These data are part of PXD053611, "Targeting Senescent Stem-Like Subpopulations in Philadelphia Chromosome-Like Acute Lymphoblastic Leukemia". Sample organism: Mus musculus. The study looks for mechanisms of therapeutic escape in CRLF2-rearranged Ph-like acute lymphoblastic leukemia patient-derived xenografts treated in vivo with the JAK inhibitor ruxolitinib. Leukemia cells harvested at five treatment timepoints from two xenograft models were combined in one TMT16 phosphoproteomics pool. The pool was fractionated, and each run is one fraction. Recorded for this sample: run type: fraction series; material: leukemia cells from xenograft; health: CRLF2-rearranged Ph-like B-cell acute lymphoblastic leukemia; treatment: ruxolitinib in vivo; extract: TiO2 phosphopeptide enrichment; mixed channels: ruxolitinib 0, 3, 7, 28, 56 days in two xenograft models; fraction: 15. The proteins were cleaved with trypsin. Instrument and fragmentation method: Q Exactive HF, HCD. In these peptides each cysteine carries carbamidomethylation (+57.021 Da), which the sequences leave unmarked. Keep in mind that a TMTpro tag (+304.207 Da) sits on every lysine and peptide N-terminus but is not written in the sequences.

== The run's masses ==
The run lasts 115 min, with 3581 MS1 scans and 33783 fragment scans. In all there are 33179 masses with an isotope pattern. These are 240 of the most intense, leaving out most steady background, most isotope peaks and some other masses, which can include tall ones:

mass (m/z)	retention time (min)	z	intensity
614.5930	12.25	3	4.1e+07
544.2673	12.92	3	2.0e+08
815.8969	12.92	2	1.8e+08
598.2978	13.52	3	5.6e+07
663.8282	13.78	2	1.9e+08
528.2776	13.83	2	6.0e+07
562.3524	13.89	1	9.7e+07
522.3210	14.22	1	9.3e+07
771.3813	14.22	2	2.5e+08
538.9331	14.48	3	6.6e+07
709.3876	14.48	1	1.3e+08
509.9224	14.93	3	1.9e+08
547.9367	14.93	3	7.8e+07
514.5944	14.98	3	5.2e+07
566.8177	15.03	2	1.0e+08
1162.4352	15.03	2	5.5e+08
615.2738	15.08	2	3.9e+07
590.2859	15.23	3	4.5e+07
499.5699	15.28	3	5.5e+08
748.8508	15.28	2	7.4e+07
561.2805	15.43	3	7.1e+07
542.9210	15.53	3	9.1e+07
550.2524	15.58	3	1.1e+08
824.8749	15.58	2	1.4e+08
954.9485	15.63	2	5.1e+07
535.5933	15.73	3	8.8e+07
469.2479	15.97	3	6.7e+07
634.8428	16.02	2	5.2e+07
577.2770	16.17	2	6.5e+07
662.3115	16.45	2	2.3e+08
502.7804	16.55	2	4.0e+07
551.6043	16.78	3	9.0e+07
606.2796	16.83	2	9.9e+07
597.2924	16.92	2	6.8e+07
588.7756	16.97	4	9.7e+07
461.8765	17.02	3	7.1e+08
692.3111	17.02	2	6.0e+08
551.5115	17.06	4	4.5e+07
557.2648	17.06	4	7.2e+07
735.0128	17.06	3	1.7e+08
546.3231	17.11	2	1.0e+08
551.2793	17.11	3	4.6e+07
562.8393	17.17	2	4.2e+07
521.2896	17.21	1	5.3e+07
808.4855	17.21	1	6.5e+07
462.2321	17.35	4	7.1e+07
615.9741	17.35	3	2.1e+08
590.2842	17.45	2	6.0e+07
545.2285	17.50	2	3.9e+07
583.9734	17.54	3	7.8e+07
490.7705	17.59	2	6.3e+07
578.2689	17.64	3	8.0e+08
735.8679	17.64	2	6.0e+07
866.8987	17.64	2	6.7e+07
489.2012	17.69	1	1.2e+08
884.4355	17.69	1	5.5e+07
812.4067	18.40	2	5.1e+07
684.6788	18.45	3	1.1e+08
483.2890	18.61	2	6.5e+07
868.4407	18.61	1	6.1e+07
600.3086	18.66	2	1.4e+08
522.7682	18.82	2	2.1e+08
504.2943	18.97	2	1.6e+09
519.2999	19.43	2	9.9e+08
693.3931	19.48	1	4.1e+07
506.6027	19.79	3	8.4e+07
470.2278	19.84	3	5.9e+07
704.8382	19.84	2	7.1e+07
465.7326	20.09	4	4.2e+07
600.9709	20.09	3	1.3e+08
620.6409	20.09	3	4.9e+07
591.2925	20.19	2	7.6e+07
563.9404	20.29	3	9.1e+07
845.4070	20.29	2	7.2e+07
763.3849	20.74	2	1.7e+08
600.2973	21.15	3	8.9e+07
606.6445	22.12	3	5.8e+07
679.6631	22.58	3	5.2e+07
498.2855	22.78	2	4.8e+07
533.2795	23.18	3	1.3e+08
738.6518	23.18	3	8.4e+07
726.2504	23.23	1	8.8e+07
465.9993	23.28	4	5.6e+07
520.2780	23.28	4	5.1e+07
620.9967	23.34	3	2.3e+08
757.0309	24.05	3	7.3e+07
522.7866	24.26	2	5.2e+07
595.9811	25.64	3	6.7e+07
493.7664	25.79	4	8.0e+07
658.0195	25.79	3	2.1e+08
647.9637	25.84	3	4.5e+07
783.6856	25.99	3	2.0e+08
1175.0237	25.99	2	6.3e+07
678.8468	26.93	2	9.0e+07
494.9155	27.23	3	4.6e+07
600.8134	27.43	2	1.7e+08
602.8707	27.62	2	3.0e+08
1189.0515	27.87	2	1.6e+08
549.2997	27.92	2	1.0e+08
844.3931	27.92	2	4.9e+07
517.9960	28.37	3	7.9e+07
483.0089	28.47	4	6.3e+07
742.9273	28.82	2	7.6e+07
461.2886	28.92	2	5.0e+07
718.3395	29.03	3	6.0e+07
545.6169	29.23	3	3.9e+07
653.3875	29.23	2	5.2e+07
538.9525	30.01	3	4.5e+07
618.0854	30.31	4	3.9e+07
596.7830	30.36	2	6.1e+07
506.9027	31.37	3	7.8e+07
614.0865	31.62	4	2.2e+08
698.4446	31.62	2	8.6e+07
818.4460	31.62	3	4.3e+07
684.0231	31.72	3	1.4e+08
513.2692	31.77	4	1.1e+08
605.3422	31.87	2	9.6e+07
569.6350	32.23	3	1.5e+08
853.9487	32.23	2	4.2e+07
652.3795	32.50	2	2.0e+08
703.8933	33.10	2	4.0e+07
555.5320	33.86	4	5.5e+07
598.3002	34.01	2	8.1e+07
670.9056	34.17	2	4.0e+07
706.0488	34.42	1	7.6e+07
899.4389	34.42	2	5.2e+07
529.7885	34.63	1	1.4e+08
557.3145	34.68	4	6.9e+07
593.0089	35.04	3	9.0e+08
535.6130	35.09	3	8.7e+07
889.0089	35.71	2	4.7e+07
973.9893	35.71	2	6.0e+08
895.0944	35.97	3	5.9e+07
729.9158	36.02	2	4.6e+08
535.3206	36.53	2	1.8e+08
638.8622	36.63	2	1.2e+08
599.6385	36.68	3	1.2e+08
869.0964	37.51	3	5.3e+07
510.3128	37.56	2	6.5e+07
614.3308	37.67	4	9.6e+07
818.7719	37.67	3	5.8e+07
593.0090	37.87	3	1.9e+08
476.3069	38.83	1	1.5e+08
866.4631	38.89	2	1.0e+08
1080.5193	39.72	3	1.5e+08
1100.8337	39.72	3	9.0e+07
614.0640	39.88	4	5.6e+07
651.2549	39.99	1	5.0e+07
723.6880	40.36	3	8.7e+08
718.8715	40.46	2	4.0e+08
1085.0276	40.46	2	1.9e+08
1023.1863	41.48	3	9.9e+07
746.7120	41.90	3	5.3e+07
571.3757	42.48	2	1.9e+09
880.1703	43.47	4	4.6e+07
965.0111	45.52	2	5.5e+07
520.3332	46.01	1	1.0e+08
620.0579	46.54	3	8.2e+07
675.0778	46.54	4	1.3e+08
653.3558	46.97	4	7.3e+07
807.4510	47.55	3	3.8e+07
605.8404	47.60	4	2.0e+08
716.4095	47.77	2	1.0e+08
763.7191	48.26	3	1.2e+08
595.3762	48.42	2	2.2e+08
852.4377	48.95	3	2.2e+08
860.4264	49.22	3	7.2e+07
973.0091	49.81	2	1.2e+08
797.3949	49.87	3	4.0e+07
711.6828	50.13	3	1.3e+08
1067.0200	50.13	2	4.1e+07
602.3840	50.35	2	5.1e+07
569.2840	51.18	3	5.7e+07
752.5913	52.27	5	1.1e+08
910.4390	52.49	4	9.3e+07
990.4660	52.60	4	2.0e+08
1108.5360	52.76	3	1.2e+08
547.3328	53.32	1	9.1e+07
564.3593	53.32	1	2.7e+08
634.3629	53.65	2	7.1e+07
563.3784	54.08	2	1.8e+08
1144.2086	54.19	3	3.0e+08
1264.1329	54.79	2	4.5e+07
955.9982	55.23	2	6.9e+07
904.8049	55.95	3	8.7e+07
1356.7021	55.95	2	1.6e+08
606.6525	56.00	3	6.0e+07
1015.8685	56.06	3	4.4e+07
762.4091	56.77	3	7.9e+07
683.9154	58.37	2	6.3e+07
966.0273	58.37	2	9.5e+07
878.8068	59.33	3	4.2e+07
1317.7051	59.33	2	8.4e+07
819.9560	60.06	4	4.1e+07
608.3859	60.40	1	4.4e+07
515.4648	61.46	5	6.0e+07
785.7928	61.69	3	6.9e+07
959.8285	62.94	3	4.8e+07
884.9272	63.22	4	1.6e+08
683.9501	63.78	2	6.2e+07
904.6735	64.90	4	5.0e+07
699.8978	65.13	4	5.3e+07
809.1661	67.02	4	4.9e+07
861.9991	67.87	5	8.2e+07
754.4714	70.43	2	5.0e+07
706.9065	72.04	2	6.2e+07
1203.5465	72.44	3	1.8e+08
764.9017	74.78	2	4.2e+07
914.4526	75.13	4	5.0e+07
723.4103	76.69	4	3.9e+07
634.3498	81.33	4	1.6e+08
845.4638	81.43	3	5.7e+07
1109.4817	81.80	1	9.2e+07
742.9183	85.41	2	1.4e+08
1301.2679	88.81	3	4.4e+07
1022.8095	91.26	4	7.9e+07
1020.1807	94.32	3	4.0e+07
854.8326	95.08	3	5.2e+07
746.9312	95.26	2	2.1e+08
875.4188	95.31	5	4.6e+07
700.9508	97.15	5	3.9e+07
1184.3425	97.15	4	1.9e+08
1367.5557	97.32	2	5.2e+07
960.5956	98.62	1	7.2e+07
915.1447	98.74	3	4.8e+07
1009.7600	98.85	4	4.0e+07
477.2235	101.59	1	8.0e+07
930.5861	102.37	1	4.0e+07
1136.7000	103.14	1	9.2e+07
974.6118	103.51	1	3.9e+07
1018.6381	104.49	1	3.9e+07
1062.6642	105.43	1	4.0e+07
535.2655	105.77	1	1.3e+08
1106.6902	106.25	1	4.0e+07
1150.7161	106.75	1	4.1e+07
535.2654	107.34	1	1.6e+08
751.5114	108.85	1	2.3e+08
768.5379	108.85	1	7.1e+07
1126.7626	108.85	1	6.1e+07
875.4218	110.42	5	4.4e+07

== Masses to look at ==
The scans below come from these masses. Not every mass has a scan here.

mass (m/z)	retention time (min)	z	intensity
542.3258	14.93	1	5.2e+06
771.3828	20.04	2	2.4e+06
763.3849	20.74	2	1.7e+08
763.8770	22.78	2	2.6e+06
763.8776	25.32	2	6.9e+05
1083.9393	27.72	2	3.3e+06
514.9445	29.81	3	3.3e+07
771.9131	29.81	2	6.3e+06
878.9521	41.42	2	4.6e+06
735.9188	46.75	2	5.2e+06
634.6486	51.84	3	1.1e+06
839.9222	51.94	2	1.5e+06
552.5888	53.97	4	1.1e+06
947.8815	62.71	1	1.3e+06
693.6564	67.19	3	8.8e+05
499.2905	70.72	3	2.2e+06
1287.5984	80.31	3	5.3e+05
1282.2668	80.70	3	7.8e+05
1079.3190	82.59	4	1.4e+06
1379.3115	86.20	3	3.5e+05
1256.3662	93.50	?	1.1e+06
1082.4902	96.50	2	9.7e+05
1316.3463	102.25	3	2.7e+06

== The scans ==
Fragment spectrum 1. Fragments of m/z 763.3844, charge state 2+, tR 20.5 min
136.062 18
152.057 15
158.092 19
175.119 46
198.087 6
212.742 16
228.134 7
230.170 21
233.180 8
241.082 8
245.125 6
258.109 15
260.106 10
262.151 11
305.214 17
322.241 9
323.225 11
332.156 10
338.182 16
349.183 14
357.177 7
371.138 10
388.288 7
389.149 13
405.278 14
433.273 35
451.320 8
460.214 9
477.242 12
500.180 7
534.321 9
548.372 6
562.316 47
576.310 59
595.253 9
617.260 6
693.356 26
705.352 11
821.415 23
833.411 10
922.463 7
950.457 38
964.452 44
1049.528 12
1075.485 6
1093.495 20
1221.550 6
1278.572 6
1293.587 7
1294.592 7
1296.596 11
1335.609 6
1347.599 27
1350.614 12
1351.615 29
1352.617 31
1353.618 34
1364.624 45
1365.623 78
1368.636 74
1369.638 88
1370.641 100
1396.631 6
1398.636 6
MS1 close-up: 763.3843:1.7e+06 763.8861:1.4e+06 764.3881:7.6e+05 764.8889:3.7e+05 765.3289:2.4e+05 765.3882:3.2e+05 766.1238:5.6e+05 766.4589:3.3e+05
Call: QEMQEVQSSR (prob. 0.99)
Annotated peaks:
136.062 18 n/a
152.057 15 n/a
158.092 19 y1-17
175.119 46 y1
198.087 6 n/a
212.742 16 n/a
228.134 7 n/a
230.170 21 n/a
233.180 8 n/a
241.082 8 n/a
245.125 6 y2-17
258.109 15 n/a
260.106 10 n/a
262.151 11 y2
305.214 17 tag ion
322.241 9 n/a
323.225 11 n/a
332.156 10 y3-17
338.182 16 n/a
349.183 14 y3
357.177 7 int QEV
371.138 10 int EMQ-18
388.288 7 n/a
389.149 13 int EMQ
405.278 14 a1
433.273 35 b1
451.320 8 n/a
460.214 9 y4-17
477.242 12 y4
500.180 7 n/a
534.321 9 a2
548.372 6 n/a
562.316 47 b2
576.310 59 y5
595.253 9 n/a
617.260 6 n/a
693.356 26 b3
705.352 11 y6
821.415 23 b4
833.411 10 y7
922.463 7 a5
950.457 38 b5
964.452 44 y8
1049.528 12 b6
1075.485 6 y9-18
1093.495 20 y9
1221.550 6 n/a
1278.572 6 n/a
1293.587 7 n/a
1294.592 7 n/a
1296.596 11 n/a
1335.609 6 n/a
1347.599 27 n/a
1350.614 12 n/a
1351.615 29 n/a
1352.617 31 n/a
1353.618 34 n/a
1364.624 45 n/a
1365.623 78 n/a
1368.636 74 n/a
1369.638 88 n/a
1370.641 100 n/a
1396.631 6 n/a
1398.636 6 n/a

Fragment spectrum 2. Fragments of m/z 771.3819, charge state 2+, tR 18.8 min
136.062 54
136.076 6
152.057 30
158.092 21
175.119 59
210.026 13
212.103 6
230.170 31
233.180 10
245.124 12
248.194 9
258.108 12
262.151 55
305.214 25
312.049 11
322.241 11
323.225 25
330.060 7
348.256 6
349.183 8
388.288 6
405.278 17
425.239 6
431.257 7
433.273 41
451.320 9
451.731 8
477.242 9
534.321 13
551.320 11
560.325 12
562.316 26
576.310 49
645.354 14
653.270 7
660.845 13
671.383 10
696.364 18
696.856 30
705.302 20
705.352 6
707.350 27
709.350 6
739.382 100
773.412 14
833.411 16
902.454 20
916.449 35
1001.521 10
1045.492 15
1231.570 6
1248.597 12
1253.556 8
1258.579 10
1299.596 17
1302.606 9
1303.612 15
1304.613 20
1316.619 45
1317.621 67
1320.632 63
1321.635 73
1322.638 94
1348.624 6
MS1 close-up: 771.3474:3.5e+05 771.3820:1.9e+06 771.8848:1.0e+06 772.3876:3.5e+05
Compared with scan 1, the neutral mass is about 15.99 Da heavier. Recurring here: scan 1's b2, y1, y2, y3, y4, y5, y6 and y7. Moved by the same mass: scan 1's b3 to 709.350.
Call: QEM[Oxidation]QEVQSSR (prob. 0.99)
Annotated peaks:
136.062 54 n/a
136.076 6 n/a
152.057 30 n/a
158.092 21 y1-17
175.119 59 y1
210.026 13 n/a
212.103 6 n/a
230.170 31 n/a
233.180 10 n/a
245.124 12 y2-17
248.194 9 n/a
258.108 12 n/a
262.151 55 y2
305.214 25 tag ion
312.049 11 n/a
322.241 11 n/a
323.225 25 n/a
330.060 7 n/a
348.256 6 n/a
349.183 8 y3
388.288 6 n/a
405.278 17 a1
425.239 6 n/a
431.257 7 n/a
433.273 41 b1
451.320 9 n/a
451.731 8 n/a
477.242 9 y4
534.321 13 a2
551.320 11 n/a
560.325 12 n/a
562.316 26 b2
576.310 49 y5
645.354 14 b3-64
653.270 7 n/a
660.845 13 n/a
671.383 10 n/a
696.364 18 n/a
696.856 30 n/a
705.302 20 n/a
705.352 6 y6
707.350 27 n/a
709.350 6 b3
739.382 100 precursor-64(2+)
773.412 14 b4-64
833.411 16 y7
902.454 20 b5-64
916.449 35 y8-64
1001.521 10 b6-64
1045.492 15 y9-64
1231.570 6 n/a
1248.597 12 n/a
1253.556 8 n/a
1258.579 10 n/a
1299.596 17 n/a
1302.606 9 n/a
1303.612 15 n/a
1304.613 20 n/a
1316.619 45 n/a
1317.621 67 n/a
1320.632 63 n/a
1321.635 73 n/a
1322.638 94 n/a
1348.624 6 n/a

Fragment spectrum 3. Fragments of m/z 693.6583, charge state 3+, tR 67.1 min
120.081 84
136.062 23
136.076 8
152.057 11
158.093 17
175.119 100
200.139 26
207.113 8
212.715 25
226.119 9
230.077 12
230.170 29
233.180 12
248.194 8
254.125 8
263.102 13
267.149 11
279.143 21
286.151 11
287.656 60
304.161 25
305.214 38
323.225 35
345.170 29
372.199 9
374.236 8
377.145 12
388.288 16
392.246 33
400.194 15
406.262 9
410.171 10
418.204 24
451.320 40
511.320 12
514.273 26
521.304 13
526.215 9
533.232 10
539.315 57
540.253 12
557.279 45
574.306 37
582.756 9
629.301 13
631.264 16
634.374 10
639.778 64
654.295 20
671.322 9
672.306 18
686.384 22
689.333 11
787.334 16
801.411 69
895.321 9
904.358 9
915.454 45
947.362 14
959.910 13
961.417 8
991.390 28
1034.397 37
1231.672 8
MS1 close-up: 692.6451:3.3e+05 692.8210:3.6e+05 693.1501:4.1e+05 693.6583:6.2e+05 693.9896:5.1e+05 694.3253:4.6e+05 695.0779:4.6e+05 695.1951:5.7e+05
Call: SFFDNISCDDNRER (prob. 0.99)
Annotated peaks:
120.081 84 imm. F
136.062 23 n/a
136.076 8 n/a
152.057 11 n/a
158.093 17 y1-17
175.119 100 y1
200.139 26 n/a
207.113 8 n/a
212.715 25 n/a
226.119 9 n/a
230.077 12 int DN
230.170 29 n/a
233.180 12 n/a
248.194 8 n/a
254.125 8 n/a
263.102 13 int FD
267.149 11 n/a
279.143 21 y4-17(2+)
286.151 11 y2-18
287.656 60 y4(2+)
304.161 25 y2
305.214 38 tag ion
323.225 35 n/a
345.170 29 y5(2+)
372.199 9 n/a
374.236 8 n/a
377.145 12 int FDN
388.288 16 n/a
392.246 33 b1
400.194 15 int NRE
406.262 9 n/a
410.171 10 int FFD
418.204 24 n/a
451.320 40 n/a
511.320 12 a2
514.273 26 n/a
521.304 13 b2-18
526.215 9 y8(2+)
533.232 10 n/a
539.315 57 b2
540.253 12 n/a
557.279 45 y4-17
574.306 37 y4
582.756 9 y9(2+)
629.301 13 n/a
631.264 16 y10-17(2+)
634.374 10 n/a
639.778 64 y10(2+)
654.295 20 n/a
671.322 9 y5-18
672.306 18 y5-17
686.384 22 b3
689.333 11 y5
787.334 16 y6-17
801.411 69 b4
895.321 9 n/a
904.358 9 n/a
915.454 45 b5
947.362 14 y7-17
959.910 13 n/a
961.417 8 n/a
991.390 28 n/a
1034.397 37 y8-17
1231.672 8 n/a

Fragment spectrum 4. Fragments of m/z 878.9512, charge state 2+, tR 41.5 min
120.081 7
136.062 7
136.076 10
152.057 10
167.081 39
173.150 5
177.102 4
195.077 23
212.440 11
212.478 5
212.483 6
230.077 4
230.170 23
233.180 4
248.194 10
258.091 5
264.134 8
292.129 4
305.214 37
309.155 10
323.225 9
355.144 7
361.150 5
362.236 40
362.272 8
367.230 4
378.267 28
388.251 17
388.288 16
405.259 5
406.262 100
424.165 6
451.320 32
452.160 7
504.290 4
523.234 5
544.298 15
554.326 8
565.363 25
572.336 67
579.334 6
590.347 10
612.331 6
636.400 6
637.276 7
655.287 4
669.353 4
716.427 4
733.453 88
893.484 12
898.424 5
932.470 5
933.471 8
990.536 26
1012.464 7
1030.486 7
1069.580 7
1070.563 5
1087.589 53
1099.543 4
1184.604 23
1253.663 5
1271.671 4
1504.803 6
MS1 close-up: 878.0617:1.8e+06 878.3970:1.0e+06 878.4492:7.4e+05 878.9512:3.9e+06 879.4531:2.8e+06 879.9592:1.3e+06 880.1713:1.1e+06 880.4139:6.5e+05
Call: TPS[Phospho]PPCPANK (prob. 0.95)
Annotated peaks:
120.081 7 n/a
136.062 7 n/a
136.076 10 n/a
152.057 10 n/a
167.081 39 n/a
173.150 5 n/a
177.102 4 n/a
195.077 23 n/a
212.440 11 n/a
212.478 5 n/a
212.483 6 n/a
230.077 4 n/a
230.170 23 n/a
233.180 4 n/a
248.194 10 n/a
258.091 5 int PC
264.134 8 n/a
292.129 4 n/a
305.214 37 tag ion
309.155 10 n/a
323.225 9 n/a
355.144 7 int PPC
361.150 5 n/a
362.236 40 n/a
362.272 8 n/a
367.230 4 n/a
378.267 28 a1
388.251 17 n/a
388.288 16 n/a
405.259 5 n/a
406.262 100 b1
424.165 6 n/a
451.320 32 y1
452.160 7 n/a
504.290 4 n/a
523.234 5 int PPCPA
544.298 15 y7(2+)
554.326 8 n/a
565.363 25 y2
572.336 67 b3-98
579.334 6 n/a
590.347 10 n/a
612.331 6 n/a
636.400 6 y3
637.276 7 int PPCPAN
655.287 4 n/a
669.353 4 n/a
716.427 4 y4-17
733.453 88 y4
893.484 12 y5
898.424 5 n/a
932.470 5 n/a
933.471 8 n/a
990.536 26 y6
1012.464 7 n/a
1030.486 7 n/a
1069.580 7 n/a
1070.563 5 y7-17
1087.589 53 y7
1099.543 4 n/a
1184.604 23 n/a
1253.663 5 y9-98
1271.671 4 n/a
1504.803 6 n/a

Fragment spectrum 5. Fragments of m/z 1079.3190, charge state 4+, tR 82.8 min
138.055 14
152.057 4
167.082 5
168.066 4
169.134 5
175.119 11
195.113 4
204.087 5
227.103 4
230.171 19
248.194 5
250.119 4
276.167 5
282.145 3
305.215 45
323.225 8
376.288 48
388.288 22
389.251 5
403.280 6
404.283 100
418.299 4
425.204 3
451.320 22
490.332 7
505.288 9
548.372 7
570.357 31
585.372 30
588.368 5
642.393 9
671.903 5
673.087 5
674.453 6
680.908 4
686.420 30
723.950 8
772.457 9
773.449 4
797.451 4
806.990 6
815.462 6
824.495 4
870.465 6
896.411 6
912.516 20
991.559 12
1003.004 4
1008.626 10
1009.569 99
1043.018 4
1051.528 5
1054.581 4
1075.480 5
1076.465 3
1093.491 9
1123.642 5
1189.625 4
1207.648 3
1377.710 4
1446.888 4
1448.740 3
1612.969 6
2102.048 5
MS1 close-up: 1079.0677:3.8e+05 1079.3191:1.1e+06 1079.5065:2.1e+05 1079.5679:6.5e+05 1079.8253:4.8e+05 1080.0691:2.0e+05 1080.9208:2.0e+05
Call: VPS[Phospho]PKQDAIGKPPPSSTSAGNQS[Phospho]PPETPVLTR isolated at M+1 (prob. 0.80)
Annotated peaks:
138.055 14 n/a
152.057 4 n/a
167.082 5 n/a
168.066 4 n/a
169.134 5 n/a
175.119 11 y1
195.113 4 int PP
204.087 5 n/a
227.103 4 int PE
230.171 19 n/a
248.194 5 n/a
250.119 4 n/a
276.167 5 y2
282.145 3 int PPS
305.215 45 tag ion
323.225 8 n/a
376.288 48 a1
388.288 22 n/a
389.251 5 y3
403.280 6 n/a
404.283 100 b1
418.299 4 n/a
425.204 3 int PPET
451.320 22 n/a
490.332 7 int GK
505.288 9 y9(2+)
548.372 7 n/a
570.357 31 b3-98
585.372 30 y5
588.368 5 n/a
642.393 9 n/a
671.903 5 b7-98(2+)
673.087 5 n/a
674.453 6 int AIGK
680.908 4 n/a
686.420 30 y6
723.950 8 n/a
772.457 9 n/a
773.449 4 int PKQD
797.451 4 y7-18
806.990 6 n/a
815.462 6 y7
824.495 4 n/a
870.465 6 n/a
896.411 6 n/a
912.516 20 y8
991.559 12 y9-18
1003.004 4 y20-98(2+)
1008.626 10 b11-98(2+)
1009.569 99 y9
1043.018 4 n/a
1051.528 5 y21-98(2+)
1054.581 4 precursor-98(4+)
1075.480 5 n/a
1076.465 3 n/a
1093.491 9 n/a
1123.642 5 n/a
1189.625 4 n/a
1207.648 3 n/a
1377.710 4 y13-98
1446.888 4 n/a
1448.740 3 y14-98
1612.969 6 n/a
2102.048 5 y21-98

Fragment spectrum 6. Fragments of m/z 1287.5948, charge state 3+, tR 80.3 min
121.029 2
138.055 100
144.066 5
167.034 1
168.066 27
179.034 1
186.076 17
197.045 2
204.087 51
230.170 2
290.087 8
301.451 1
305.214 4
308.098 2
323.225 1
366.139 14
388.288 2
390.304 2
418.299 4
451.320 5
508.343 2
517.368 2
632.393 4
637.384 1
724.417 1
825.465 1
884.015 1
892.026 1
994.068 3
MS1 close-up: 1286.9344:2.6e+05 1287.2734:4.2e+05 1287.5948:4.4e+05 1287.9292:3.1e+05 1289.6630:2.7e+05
Call: unassigned

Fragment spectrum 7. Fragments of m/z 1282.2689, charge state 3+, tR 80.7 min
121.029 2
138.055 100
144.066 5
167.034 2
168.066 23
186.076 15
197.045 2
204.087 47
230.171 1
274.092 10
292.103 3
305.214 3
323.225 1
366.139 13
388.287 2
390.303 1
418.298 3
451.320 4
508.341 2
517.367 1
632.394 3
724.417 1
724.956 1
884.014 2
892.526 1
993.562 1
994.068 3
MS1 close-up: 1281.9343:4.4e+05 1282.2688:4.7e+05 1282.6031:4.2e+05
Call: unknown

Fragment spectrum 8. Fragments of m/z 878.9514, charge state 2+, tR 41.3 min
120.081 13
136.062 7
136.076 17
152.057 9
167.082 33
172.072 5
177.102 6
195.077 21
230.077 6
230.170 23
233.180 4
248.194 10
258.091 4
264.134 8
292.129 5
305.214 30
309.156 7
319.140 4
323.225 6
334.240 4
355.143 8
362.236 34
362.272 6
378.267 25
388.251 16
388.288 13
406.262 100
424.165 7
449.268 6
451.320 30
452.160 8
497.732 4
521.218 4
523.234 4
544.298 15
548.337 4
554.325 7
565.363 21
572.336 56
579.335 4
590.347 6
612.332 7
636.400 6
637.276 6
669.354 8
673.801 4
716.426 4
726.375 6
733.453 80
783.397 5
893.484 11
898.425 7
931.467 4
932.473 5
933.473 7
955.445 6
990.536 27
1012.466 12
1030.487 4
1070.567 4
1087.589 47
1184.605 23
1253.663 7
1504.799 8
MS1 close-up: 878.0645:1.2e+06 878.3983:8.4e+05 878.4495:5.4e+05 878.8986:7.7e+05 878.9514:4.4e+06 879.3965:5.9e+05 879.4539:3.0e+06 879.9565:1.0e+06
The same precursor as scan 4 and at about the same time. The peaks in common include scan 4's y1, y2, y3, y4, y5, y6, y7 and y7(2+).
Call: TPS[Phospho]PPCPANK (prob. 0.99)
Annotated peaks:
120.081 13 n/a
136.062 7 n/a
136.076 17 n/a
152.057 9 n/a
167.082 33 n/a
172.072 5 n/a
177.102 6 n/a
195.077 21 n/a
230.077 6 n/a
230.170 23 n/a
233.180 4 n/a
248.194 10 n/a
258.091 4 int PC
264.134 8 n/a
292.129 5 n/a
305.214 30 tag ion
309.156 7 n/a
319.140 4 n/a
323.225 6 n/a
334.240 4 n/a
355.143 8 int PPC
362.236 34 n/a
362.272 6 n/a
378.267 25 a1
388.251 16 n/a
388.288 13 n/a
406.262 100 b1
424.165 7 n/a
449.268 6 n/a
451.320 30 y1
452.160 8 n/a
497.732 4 n/a
521.218 4 n/a
523.234 4 int PPCPA
544.298 15 y7(2+)
548.337 4 y2-17
554.325 7 n/a
565.363 21 y2
572.336 56 b3-98
579.335 4 n/a
590.347 6 n/a
612.332 7 n/a
636.400 6 y3
637.276 6 int PPCPAN
669.354 8 n/a
673.801 4 n/a
716.426 4 y4-17
726.375 6 n/a
733.453 80 y4
783.397 5 n/a
893.484 11 y5
898.425 7 n/a
931.467 4 n/a
932.473 5 n/a
933.473 7 n/a
955.445 6 n/a
990.536 27 y6
1012.466 12 n/a
1030.487 4 n/a
1070.567 4 y7-17
1087.589 47 y7
1184.605 23 n/a
1253.663 7 y9-98
1504.799 8 n/a

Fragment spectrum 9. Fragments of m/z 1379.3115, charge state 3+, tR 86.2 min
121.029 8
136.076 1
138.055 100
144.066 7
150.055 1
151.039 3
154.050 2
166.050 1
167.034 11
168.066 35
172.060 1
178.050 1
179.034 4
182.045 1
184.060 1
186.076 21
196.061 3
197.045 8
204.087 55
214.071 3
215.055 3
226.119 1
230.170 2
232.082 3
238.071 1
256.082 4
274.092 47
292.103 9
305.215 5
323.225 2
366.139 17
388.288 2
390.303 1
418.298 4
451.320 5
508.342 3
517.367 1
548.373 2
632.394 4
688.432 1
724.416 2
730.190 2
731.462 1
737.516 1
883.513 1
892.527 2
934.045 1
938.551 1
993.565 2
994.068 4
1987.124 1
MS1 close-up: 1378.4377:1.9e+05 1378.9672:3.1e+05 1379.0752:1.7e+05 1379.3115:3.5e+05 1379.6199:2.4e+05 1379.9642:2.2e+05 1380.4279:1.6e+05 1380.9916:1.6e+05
Call: unknown

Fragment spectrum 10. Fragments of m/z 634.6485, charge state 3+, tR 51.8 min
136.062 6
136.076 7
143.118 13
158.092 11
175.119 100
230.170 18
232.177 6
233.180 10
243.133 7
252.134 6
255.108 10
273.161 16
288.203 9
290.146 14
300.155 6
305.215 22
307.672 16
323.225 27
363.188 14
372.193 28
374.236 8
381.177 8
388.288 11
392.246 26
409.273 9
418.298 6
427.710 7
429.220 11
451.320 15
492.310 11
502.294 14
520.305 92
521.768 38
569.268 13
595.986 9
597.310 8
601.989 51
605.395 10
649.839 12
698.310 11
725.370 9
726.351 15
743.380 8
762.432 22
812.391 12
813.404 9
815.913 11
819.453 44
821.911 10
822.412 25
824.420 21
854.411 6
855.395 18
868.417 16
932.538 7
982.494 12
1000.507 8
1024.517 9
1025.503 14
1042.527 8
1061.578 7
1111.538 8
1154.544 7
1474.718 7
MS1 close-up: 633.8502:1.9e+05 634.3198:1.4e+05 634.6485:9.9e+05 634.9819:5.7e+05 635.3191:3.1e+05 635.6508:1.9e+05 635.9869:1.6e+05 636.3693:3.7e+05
Call: SQLEGLEES[Phospho]VRDR (prob. 0.99)
Annotated peaks:
136.062 6 n/a
136.076 7 n/a
143.118 13 n/a
158.092 11 y1-17
175.119 100 y1
230.170 18 n/a
232.177 6 n/a
233.180 10 n/a
243.133 7 int LE
252.134 6 n/a
255.108 10 n/a
273.161 16 y4(2+)
288.203 9 n/a
290.146 14 y2
300.155 6 int LEG
305.215 22 tag ion
307.672 16 y5-98(2+)
323.225 27 n/a
363.188 14 n/a
372.193 28 y6-98(2+)
374.236 8 n/a
381.177 8 n/a
388.288 11 n/a
392.246 26 b1
409.273 9 n/a
418.298 6 n/a
427.710 7 n/a
429.220 11 y3-17
451.320 15 n/a
492.310 11 a2
502.294 14 b2-18
520.305 92 b2
521.768 38 y9-98(2+)
569.268 13 n/a
595.986 9 n/a
597.310 8 n/a
601.989 51 precursor-98(3+)
605.395 10 a3
649.839 12 n/a
698.310 11 n/a
725.370 9 n/a
726.351 15 n/a
743.380 8 y6-98
762.432 22 b4
812.391 12 n/a
813.404 9 n/a
815.913 11 n/a
819.453 44 b5
821.911 10 n/a
822.412 25 n/a
824.420 21 n/a
854.411 6 n/a
855.395 18 n/a
868.417 16 n/a
932.538 7 b6
982.494 12 n/a
1000.507 8 n/a
1024.517 9 n/a
1025.503 14 n/a
1042.527 8 y9-98
1061.578 7 b7
1111.538 8 n/a
1154.544 7 n/a
1474.718 7 n/a

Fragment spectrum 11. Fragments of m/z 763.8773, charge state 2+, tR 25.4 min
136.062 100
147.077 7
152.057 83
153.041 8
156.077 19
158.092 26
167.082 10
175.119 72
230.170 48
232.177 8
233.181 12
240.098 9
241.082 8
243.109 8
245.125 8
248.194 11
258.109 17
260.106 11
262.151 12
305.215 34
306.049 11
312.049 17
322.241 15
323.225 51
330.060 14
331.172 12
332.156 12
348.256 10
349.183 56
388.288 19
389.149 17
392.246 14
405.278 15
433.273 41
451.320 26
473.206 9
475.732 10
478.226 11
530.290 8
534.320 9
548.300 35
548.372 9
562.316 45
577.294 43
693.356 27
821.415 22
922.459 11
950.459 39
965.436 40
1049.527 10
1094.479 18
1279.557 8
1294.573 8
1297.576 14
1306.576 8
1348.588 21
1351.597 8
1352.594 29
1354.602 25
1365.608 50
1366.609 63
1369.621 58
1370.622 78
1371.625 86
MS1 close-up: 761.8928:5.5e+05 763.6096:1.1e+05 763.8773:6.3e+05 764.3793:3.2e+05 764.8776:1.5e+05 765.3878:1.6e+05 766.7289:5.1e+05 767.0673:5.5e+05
Compared with scan 1, this peptide measures about 0.99 Da heavier. Shared peaks include scan 1's b2, b3, b4, b5, b6, y1, y2 and y3. Moved by the same mass: scan 1's y4 to 478.226, y5 to 577.294, y8 to 965.436, y9 to 1094.479.
Call: QEMQEVQ[Deamidated]SSR (prob. 0.99)
Annotated peaks:
136.062 100 n/a
147.077 7 n/a
152.057 83 n/a
153.041 8 n/a
156.077 19 n/a
158.092 26 y1-17
167.082 10 n/a
175.119 72 y1
230.170 48 n/a
232.177 8 n/a
233.181 12 n/a
240.098 9 n/a
241.082 8 n/a
243.109 8 n/a
245.125 8 y2-17
248.194 11 n/a
258.109 17 n/a
260.106 11 n/a
262.151 12 y2
305.215 34 tag ion
306.049 11 n/a
312.049 17 n/a
322.241 15 n/a
323.225 51 n/a
330.060 14 n/a
331.172 12 y3-18
332.156 12 y3-17
348.256 10 n/a
349.183 56 y3
388.288 19 n/a
389.149 17 int EMQ
392.246 14 n/a
405.278 15 a1
433.273 41 b1
451.320 26 n/a
473.206 9 n/a
475.732 10 n/a
478.226 11 y4
530.290 8 n/a
534.320 9 a2
548.300 35 n/a
548.372 9 n/a
562.316 45 b2
577.294 43 y5
693.356 27 b3
821.415 22 b4
922.459 11 a5
950.459 39 b5
965.436 40 y8
1049.527 10 b6
1094.479 18 y9
1279.557 8 n/a
1294.573 8 n/a
1297.576 14 n/a
1306.576 8 n/a
1348.588 21 n/a
1351.597 8 n/a
1352.594 29 n/a
1354.602 25 n/a
1365.608 50 n/a
1366.609 63 n/a
1369.621 58 n/a
1370.622 78 n/a
1371.625 86 n/a

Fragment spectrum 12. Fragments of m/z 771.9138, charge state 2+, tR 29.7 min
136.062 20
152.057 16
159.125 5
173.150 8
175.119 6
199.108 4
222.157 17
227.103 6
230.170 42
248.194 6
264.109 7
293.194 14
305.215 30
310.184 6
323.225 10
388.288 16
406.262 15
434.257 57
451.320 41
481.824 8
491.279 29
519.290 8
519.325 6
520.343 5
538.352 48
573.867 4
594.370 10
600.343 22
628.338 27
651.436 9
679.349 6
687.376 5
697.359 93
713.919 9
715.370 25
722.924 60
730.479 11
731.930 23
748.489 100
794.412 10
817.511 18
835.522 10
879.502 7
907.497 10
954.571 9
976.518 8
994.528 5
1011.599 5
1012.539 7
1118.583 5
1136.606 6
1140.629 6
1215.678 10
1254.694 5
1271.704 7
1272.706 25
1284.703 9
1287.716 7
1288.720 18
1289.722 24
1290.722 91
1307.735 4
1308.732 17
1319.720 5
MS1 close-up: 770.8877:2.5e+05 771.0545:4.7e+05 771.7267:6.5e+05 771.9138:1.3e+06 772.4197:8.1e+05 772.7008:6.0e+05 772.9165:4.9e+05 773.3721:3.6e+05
Call: EGHS[Phospho]PLSK (prob. 0.99)
Annotated peaks:
136.062 20 n/a
152.057 16 n/a
159.125 5 n/a
173.150 8 n/a
175.119 6 n/a
199.108 4 n/a
222.157 17 n/a
227.103 6 n/a
230.170 42 n/a
248.194 6 n/a
264.109 7 n/a
293.194 14 n/a
305.215 30 tag ion
310.184 6 n/a
323.225 10 n/a
388.288 16 n/a
406.262 15 a1
434.257 57 b1
451.320 41 y1
481.824 8 n/a
491.279 29 b2
519.290 8 n/a
519.325 6 n/a
520.343 5 y2-18
538.352 48 y2
573.867 4 n/a
594.370 10 n/a
600.343 22 a3
628.338 27 b3
651.436 9 y3
679.349 6 n/a
687.376 5 n/a
697.359 93 b4-98
713.919 9 n/a
715.370 25 n/a
722.924 60 precursor-98(2+)
730.479 11 y4-18
731.930 23 n/a
748.489 100 y4
794.412 10 b5-98
817.511 18 y5-98
835.522 10 n/a
879.502 7 n/a
907.497 10 b6-98
954.571 9 y6-98
976.518 8 n/a
994.528 5 b7-98
1011.599 5 y7-98
1012.539 7 n/a
1118.583 5 n/a
1136.606 6 n/a
1140.629 6 n/a
1215.678 10 n/a
1254.694 5 n/a
1271.704 7 n/a
1272.706 25 n/a
1284.703 9 n/a
1287.716 7 n/a
1288.720 18 n/a
1289.722 24 n/a
1290.722 91 n/a
1307.735 4 n/a
1308.732 17 n/a
1319.720 5 n/a

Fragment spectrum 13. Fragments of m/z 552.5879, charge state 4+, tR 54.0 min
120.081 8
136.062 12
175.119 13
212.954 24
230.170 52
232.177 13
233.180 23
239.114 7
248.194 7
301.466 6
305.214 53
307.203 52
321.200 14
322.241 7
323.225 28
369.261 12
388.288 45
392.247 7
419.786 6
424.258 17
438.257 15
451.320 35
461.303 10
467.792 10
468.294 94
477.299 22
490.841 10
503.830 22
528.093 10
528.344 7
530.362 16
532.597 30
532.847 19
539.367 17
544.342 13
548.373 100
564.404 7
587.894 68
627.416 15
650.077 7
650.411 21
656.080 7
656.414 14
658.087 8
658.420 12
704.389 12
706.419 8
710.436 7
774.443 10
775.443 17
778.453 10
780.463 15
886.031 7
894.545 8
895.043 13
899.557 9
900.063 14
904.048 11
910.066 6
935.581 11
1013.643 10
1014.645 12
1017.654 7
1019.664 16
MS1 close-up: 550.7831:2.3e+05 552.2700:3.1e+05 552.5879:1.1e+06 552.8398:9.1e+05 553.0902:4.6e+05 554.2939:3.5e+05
Call: KES[Phospho]PPKPK (prob. 0.99)
Annotated peaks:
120.081 8 n/a
136.062 12 n/a
175.119 13 n/a
212.954 24 n/a
230.170 52 n/a
232.177 13 n/a
233.180 23 n/a
239.114 7 n/a
248.194 7 n/a
301.466 6 n/a
305.214 53 tag ion
307.203 52 n/a
321.200 14 n/a
322.241 7 n/a
323.225 28 n/a
369.261 12 b1(2+)
388.288 45 n/a
392.247 7 n/a
419.786 6 n/a
424.258 17 n/a
438.257 15 n/a
451.320 35 y1
461.303 10 n/a
467.792 10 n/a
468.294 94 b3-98(2+)
477.299 22 n/a
490.841 10 y3(2+)
503.830 22 n/a
528.093 10 precursor-98(4+)
528.344 7 precursor-98(4+) M+1
530.362 16 y2-18
532.597 30 n/a
532.847 19 n/a
539.367 17 y4(2+)
544.342 13 n/a
548.373 100 y2
564.404 7 n/a
587.894 68 y5(2+)
627.416 15 int PPK
650.077 7 n/a
650.411 21 n/a
656.080 7 n/a
656.414 14 n/a
658.087 8 n/a
658.420 12 n/a
704.389 12 n/a
706.419 8 n/a
710.436 7 n/a
774.443 10 n/a
775.443 17 n/a
778.453 10 n/a
780.463 15 n/a
886.031 7 n/a
894.545 8 n/a
895.043 13 n/a
899.557 9 n/a
900.063 14 n/a
904.048 11 n/a
910.066 6 n/a
935.581 11 b3-98
1013.643 10 n/a
1014.645 12 n/a
1017.654 7 n/a
1019.664 16 n/a

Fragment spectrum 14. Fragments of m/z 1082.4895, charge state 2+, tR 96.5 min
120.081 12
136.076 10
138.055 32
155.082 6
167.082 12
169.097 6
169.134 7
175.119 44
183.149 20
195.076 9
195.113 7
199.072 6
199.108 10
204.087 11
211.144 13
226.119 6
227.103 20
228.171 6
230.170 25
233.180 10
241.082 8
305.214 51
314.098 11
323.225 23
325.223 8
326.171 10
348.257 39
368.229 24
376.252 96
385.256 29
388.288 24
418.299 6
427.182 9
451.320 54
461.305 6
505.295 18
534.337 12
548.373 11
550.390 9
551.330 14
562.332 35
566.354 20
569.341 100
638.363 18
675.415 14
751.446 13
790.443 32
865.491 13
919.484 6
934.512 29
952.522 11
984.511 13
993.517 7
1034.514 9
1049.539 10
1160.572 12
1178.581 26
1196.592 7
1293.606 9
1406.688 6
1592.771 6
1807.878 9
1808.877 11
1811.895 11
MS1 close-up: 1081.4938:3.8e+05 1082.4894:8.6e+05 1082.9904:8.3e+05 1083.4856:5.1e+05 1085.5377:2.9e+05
Call: AWLDEDS[Phospho]NLS[Phospho]PSPLR (prob. 0.95)
Annotated peaks:
120.081 12 n/a
136.076 10 n/a
138.055 32 n/a
155.082 6 n/a
167.082 12 n/a
169.097 6 n/a
169.134 7 n/a
175.119 44 y1
183.149 20 int PL-28
195.076 9 n/a
195.113 7 n/a
199.072 6 n/a
199.108 10 n/a
204.087 11 n/a
211.144 13 int PL
226.119 6 n/a
227.103 20 n/a
228.171 6 n/a
230.170 25 n/a
233.180 10 n/a
241.082 8 n/a
305.214 51 tag ion
314.098 11 n/a
323.225 23 n/a
325.223 8 n/a
326.171 10 n/a
348.257 39 a1
368.229 24 y3-17
376.252 96 b1
385.256 29 y3
388.288 24 n/a
418.299 6 n/a
427.182 9 n/a
451.320 54 n/a
461.305 6 n/a
505.295 18 n/a
534.337 12 a2
548.373 11 n/a
550.390 9 n/a
551.330 14 y5-18
562.332 35 b2
566.354 20 n/a
569.341 100 y5
638.363 18 y6-98
675.415 14 b3
751.446 13 y7-98
790.443 32 b4
865.491 13 y8-98
919.484 6 b5
934.512 29 n/a
952.522 11 n/a
984.511 13 n/a
993.517 7 n/a
1034.514 9 b6
1049.539 10 n/a
1160.572 12 n/a
1178.581 26 n/a
1196.592 7 n/a
1293.606 9 n/a
1406.688 6 n/a
1592.771 6 n/a
1807.878 9 n/a
1808.877 11 n/a
1811.895 11 n/a

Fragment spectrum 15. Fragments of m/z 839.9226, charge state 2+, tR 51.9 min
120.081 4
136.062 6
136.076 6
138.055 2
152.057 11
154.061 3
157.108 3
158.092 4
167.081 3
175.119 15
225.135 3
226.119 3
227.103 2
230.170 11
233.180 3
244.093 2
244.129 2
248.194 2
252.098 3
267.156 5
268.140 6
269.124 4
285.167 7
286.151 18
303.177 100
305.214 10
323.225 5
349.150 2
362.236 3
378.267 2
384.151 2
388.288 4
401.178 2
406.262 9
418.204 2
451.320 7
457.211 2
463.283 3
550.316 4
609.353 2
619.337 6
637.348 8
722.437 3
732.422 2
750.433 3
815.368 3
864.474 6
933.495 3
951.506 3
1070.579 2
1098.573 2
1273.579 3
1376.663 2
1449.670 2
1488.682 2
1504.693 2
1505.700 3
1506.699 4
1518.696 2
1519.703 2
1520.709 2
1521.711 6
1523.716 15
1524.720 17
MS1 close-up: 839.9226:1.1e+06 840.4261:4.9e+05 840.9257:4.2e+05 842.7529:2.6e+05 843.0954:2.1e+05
Call: TGSSLNSFYDQR (prob. 0.99)
Annotated peaks:
120.081 4 imm. F
136.062 6 n/a
136.076 6 imm. Y
138.055 2 n/a
152.057 11 n/a
154.061 3 n/a
157.108 3 y1-18
158.092 4 y1-17
167.081 3 n/a
175.119 15 y1
225.135 3 n/a
226.119 3 n/a
227.103 2 n/a
230.170 11 n/a
233.180 3 n/a
244.093 2 int DQ
244.129 2 n/a
248.194 2 n/a
252.098 3 n/a
267.156 5 n/a
268.140 6 n/a
269.124 4 n/a
285.167 7 y2-18
286.151 18 y2-17
303.177 100 y2
305.214 10 tag ion
323.225 5 n/a
349.150 2 int NSF
362.236 3 n/a
378.267 2 a1
384.151 2 n/a
388.288 4 n/a
401.178 2 y3-17
406.262 9 b1
418.204 2 y3
451.320 7 n/a
457.211 2 n/a
463.283 3 b2
550.316 4 b3
609.353 2 a4
619.337 6 b4-18
637.348 8 b4
722.437 3 a5
732.422 2 b5-18
750.433 3 b5
815.368 3 y6
864.474 6 b6
933.495 3 b7-18
951.506 3 b7
1070.579 2 a8
1098.573 2 b8
1273.579 3 y11
1376.663 2 b10
1449.670 2 n/a
1488.682 2 n/a
1504.693 2 n/a
1505.700 3 n/a
1506.699 4 n/a
1518.696 2 n/a
1519.703 2 n/a
1520.709 2 n/a
1521.711 6 n/a
1523.716 15 n/a
1524.720 17 n/a

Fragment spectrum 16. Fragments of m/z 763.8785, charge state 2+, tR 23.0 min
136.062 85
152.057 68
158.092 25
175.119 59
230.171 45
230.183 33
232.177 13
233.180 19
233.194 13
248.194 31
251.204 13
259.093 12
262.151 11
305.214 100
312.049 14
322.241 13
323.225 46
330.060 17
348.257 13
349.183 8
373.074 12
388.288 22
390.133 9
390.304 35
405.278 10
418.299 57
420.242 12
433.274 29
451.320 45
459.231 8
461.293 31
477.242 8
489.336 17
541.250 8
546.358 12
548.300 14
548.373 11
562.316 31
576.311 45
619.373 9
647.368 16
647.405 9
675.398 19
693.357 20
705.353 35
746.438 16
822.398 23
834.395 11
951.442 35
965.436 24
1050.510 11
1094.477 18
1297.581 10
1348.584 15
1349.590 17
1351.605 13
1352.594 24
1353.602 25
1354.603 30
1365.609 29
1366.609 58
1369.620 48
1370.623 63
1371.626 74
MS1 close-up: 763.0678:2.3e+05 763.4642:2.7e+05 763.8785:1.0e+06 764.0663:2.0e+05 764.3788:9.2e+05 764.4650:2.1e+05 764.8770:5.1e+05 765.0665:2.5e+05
Same precursor as scan 11, but 2 min earlier. A modification may sit on another residue here, which would move the fragments between the two sites. The peaks in common include that scan's b1, b2, b3, y1, y2, y3, y8 and y9.
Call: QEMQ[Deamidated]EVQSSR (prob. 0.99)
Annotated peaks:
136.062 85 n/a
152.057 68 n/a
158.092 25 y1-17
175.119 59 y1
230.171 45 n/a
230.183 33 n/a
232.177 13 n/a
233.180 19 n/a
233.194 13 n/a
248.194 31 n/a
251.204 13 n/a
259.093 12 n/a
262.151 11 y2
305.214 100 tag ion
312.049 14 n/a
322.241 13 n/a
323.225 46 n/a
330.060 17 n/a
348.257 13 n/a
349.183 8 y3
373.074 12 n/a
388.288 22 n/a
390.133 9 int EMQ[Deamidated]
390.304 35 n/a
405.278 10 a1
418.299 57 n/a
420.242 12 n/a
433.274 29 b1
451.320 45 n/a
459.231 8 y4-18
461.293 31 n/a
477.242 8 y4
489.336 17 n/a
541.250 8 n/a
546.358 12 n/a
548.300 14 n/a
548.373 11 n/a
562.316 31 b2
576.311 45 y5
619.373 9 n/a
647.368 16 n/a
647.405 9 n/a
675.398 19 n/a
693.357 20 b3
705.353 35 y6
746.438 16 n/a
822.398 23 b4
834.395 11 y7
951.442 35 b5
965.436 24 y8
1050.510 11 b6
1094.477 18 y9
1297.581 10 n/a
1348.584 15 n/a
1349.590 17 n/a
1351.605 13 n/a
1352.594 24 n/a
1353.602 25 n/a
1354.603 30 n/a
1365.609 29 n/a
1366.609 58 n/a
1369.620 48 n/a
1370.623 63 n/a
1371.626 74 n/a

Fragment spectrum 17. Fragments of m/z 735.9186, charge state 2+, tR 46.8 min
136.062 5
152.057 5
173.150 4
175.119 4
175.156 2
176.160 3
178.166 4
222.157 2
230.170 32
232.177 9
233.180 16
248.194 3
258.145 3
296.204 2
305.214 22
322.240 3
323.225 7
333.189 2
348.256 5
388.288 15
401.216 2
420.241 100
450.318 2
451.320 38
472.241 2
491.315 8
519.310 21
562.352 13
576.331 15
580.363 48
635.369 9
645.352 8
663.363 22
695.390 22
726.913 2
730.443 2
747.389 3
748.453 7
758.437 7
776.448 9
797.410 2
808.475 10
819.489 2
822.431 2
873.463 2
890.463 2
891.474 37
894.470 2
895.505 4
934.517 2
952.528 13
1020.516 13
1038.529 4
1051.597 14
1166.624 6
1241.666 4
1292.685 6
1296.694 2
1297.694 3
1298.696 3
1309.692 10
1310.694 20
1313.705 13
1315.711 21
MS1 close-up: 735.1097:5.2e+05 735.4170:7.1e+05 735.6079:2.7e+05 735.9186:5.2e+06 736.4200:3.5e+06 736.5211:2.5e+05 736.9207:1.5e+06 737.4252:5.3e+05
Call: DVGSLDEK (prob. 0.99)
Annotated peaks:
136.062 5 n/a
152.057 5 n/a
173.150 4 n/a
175.119 4 n/a
175.156 2 n/a
176.160 3 n/a
178.166 4 n/a
222.157 2 n/a
230.170 32 n/a
232.177 9 n/a
233.180 16 n/a
248.194 3 n/a
258.145 3 int GSL
296.204 2 n/a
305.214 22 tag ion
322.240 3 n/a
323.225 7 n/a
333.189 2 n/a
348.256 5 n/a
388.288 15 n/a
401.216 2 n/a
420.241 100 b1
450.318 2 n/a
451.320 38 y1
472.241 2 n/a
491.315 8 a2
519.310 21 b2
562.352 13 y2-18
576.331 15 b3
580.363 48 y2
635.369 9 a4
645.352 8 b4-18
663.363 22 b4
695.390 22 y3
726.913 2 precursor-18(2+)
730.443 2 n/a
747.389 3 n/a
748.453 7 a5
758.437 7 b5-18
776.448 9 b5
797.410 2 n/a
808.475 10 y4
819.489 2 n/a
822.431 2 n/a
873.463 2 b6-18
890.463 2 n/a
891.474 37 b6
894.470 2 n/a
895.505 4 y5
934.517 2 y6-18
952.528 13 y6
1020.516 13 b7
1038.529 4 n/a
1051.597 14 y7
1166.624 6 n/a
1241.666 4 n/a
1292.685 6 n/a
1296.694 2 n/a
1297.694 3 n/a
1298.696 3 n/a
1309.692 10 n/a
1310.694 20 n/a
1313.705 13 n/a
1315.711 21 n/a

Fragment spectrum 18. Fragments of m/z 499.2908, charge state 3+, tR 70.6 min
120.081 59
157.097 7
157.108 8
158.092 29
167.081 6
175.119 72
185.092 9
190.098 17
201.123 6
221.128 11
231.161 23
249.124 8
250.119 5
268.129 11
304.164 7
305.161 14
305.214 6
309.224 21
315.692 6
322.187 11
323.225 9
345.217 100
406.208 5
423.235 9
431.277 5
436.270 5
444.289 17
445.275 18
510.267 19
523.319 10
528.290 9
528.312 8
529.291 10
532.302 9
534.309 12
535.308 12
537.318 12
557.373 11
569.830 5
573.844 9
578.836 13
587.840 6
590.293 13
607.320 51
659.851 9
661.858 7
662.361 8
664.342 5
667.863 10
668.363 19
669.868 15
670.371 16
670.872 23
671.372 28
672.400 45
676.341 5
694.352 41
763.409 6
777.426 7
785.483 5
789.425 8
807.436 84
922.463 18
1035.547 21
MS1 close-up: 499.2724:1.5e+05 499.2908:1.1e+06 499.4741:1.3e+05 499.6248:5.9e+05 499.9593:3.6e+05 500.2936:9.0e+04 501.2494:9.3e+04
Call: RIDISPSTFR (prob. 0.99)
Annotated peaks:
120.081 59 imm. F
157.097 7 int SP-28
157.108 8 y1-18
158.092 29 y1-17
167.081 6 int SP-18
175.119 72 y1
185.092 9 int SP
190.098 17 n/a
201.123 6 int IS
221.128 11 int TF-28
231.161 23 b1(2+)
249.124 8 int TF
250.119 5 n/a
268.129 11 n/a
304.164 7 y5(2+)
305.161 14 y2-17
305.214 6 tag ion
309.224 21 n/a
315.692 6 n/a
322.187 11 y2
323.225 9 n/a
345.217 100 b3(2+)
406.208 5 y3-17
423.235 9 y3
431.277 5 n/a
436.270 5 b5-18(2+)
444.289 17 n/a
445.275 18 b5(2+)
510.267 19 y4
523.319 10 n/a
528.290 9 n/a
528.312 8 b7-18(2+)
529.291 10 n/a
532.302 9 n/a
534.309 12 n/a
535.308 12 n/a
537.318 12 b7(2+)
557.373 11 b2-17
569.830 5 n/a
573.844 9 n/a
578.836 13 b8-18(2+)
587.840 6 b8(2+)
590.293 13 y5-17
607.320 51 y5
659.851 9 n/a
661.858 7 n/a
662.361 8 n/a
664.342 5 n/a
667.863 10 n/a
668.363 19 n/a
669.868 15 n/a
670.371 16 n/a
670.872 23 n/a
671.372 28 n/a
672.400 45 b3-17
676.341 5 y6-18
694.352 41 y6
763.409 6 n/a
777.426 7 n/a
785.483 5 b4-17
789.425 8 y7-18
807.436 84 y7
922.463 18 y8
1035.547 21 y9

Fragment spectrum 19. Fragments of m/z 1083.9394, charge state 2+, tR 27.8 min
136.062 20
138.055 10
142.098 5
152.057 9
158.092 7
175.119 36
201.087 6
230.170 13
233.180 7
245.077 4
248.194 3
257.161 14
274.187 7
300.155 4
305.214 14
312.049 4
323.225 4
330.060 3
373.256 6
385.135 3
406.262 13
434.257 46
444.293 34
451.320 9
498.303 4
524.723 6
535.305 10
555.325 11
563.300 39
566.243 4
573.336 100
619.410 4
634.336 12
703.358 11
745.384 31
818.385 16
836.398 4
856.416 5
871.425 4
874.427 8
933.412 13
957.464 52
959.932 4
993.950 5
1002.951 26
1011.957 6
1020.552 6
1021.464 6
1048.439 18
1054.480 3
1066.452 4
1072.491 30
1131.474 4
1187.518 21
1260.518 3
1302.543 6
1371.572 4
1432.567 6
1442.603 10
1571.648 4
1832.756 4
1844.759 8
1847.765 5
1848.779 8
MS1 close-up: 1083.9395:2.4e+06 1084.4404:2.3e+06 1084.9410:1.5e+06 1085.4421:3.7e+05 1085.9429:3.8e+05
Call: EEAS[Phospho]DDDM[Oxidation]EGDEAVVR (prob. 0.99)
Annotated peaks:
136.062 20 n/a
138.055 10 n/a
142.098 5 n/a
152.057 9 n/a
158.092 7 y1-17
175.119 36 y1
201.087 6 int EA
230.170 13 n/a
233.180 7 n/a
245.077 4 int DE
248.194 3 n/a
257.161 14 y2-17
274.187 7 y2
300.155 4 int EAV
305.214 14 tag ion
312.049 4 n/a
323.225 4 n/a
330.060 3 n/a
373.256 6 y3
385.135 3 n/a
406.262 13 a1
434.257 46 b1
444.293 34 y4
451.320 9 n/a
498.303 4 n/a
524.723 6 n/a
535.305 10 a2
555.325 11 y5-18
563.300 39 b2
566.243 4 n/a
573.336 100 y5
619.410 4 n/a
634.336 12 b3
703.358 11 b4-98
745.384 31 y7
818.385 16 b5-98
836.398 4 n/a
856.416 5 y8-18
871.425 4 n/a
874.427 8 y8
933.412 13 b6-98
957.464 52 y9-64
959.932 4 n/a
993.950 5 n/a
1002.951 26 n/a
1011.957 6 n/a
1020.552 6 n/a
1021.464 6 y9
1048.439 18 b7-98
1054.480 3 n/a
1066.452 4 n/a
1072.491 30 y10-64
1131.474 4 n/a
1187.518 21 y11-64
1260.518 3 n/a
1302.543 6 y12-64
1371.572 4 n/a
1432.567 6 n/a
1442.603 10 n/a
1571.648 4 n/a
1832.756 4 n/a
1844.759 8 n/a
1847.765 5 n/a
1848.779 8 n/a

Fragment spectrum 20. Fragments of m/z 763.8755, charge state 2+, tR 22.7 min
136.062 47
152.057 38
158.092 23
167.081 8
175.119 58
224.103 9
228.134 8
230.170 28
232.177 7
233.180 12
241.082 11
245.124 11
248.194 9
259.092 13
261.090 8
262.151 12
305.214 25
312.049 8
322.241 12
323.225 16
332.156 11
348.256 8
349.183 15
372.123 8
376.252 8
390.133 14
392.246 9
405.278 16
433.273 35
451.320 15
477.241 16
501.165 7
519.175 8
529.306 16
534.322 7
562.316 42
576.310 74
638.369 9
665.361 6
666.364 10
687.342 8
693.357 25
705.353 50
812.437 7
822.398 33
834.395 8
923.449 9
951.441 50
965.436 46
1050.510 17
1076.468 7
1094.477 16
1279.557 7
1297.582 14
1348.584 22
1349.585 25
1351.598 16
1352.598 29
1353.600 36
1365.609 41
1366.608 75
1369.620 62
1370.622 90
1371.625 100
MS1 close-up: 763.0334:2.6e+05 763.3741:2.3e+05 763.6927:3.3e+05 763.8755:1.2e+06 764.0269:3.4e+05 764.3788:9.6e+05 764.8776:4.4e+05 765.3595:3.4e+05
The same precursor as scan 11, but 3 min earlier. A modification may sit on another residue here, which would move the fragments between the two sites. The peaks in common include that scan's b1, b2, b3, y1, y2, y3, y8 and y9.
Call: QEMQ[Deamidated]EVQSSR (prob. 0.99)
Annotated peaks:
136.062 47 n/a
152.057 38 n/a
158.092 23 y1-17
167.081 8 n/a
175.119 58 y1
224.103 9 n/a
228.134 8 n/a
230.170 28 n/a
232.177 7 n/a
233.180 12 n/a
241.082 11 n/a
245.124 11 y2-17
248.194 9 n/a
259.092 13 n/a
261.090 8 n/a
262.151 12 y2
305.214 25 tag ion
312.049 8 n/a
322.241 12 n/a
323.225 16 n/a
332.156 11 y3-17
348.256 8 n/a
349.183 15 y3
372.123 8 int EMQ[Deamidated]-18
376.252 8 n/a
390.133 14 int EMQ[Deamidated]
392.246 9 n/a
405.278 16 a1
433.273 35 b1
451.320 15 n/a
477.241 16 y4
501.165 7 n/a
519.175 8 int EMQ[Deamidated]E
529.306 16 n/a
534.322 7 a2
562.316 42 b2
576.310 74 y5
638.369 9 n/a
665.361 6 a3
666.364 10 n/a
687.342 8 y6-18
693.357 25 b3
705.353 50 y6
812.437 7 n/a
822.398 33 b4
834.395 8 y7
923.449 9 a5
951.441 50 b5
965.436 46 y8
1050.510 17 b6
1076.468 7 y9-18
1094.477 16 y9
1279.557 7 n/a
1297.582 14 n/a
1348.584 22 n/a
1349.585 25 n/a
1351.598 16 n/a
1352.598 29 n/a
1353.600 36 n/a
1365.609 41 n/a
1366.608 75 n/a
1369.620 62 n/a
1370.622 90 n/a
1371.625 100 n/a

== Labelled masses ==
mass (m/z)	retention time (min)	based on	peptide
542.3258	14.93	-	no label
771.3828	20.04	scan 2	QEM[Oxidation]QEVQSSR
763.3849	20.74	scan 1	QEMQEVQSSR
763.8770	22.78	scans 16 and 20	QEMQ[Deamidated]EVQSSR
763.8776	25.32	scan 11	QEMQEVQ[Deamidated]SSR
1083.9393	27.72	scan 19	EEAS[Phospho]DDDM[Oxidation]EGDEAVVR
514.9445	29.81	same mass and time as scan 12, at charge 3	EGHS[Phospho]PLSK
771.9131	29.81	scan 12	EGHS[Phospho]PLSK
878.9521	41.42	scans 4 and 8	TPS[Phospho]PPCPANK
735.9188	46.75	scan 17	DVGSLDEK
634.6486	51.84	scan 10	SQLEGLEES[Phospho]VRDR
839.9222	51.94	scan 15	TGSSLNSFYDQR
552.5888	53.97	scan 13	KES[Phospho]PPKPK
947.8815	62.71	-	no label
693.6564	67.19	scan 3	SFFDNISCDDNRER
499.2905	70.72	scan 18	RIDISPSTFR
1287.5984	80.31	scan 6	no label
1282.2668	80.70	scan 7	no label
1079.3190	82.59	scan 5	VPS[Phospho]PKQDAIGKPPPSSTSAGNQS[Phospho]PPETPVLTR isolated at M+1 (uncertain)
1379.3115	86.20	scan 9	no label
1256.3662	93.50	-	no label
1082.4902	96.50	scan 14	AWLDEDS[Phospho]NLS[Phospho]PSPLR
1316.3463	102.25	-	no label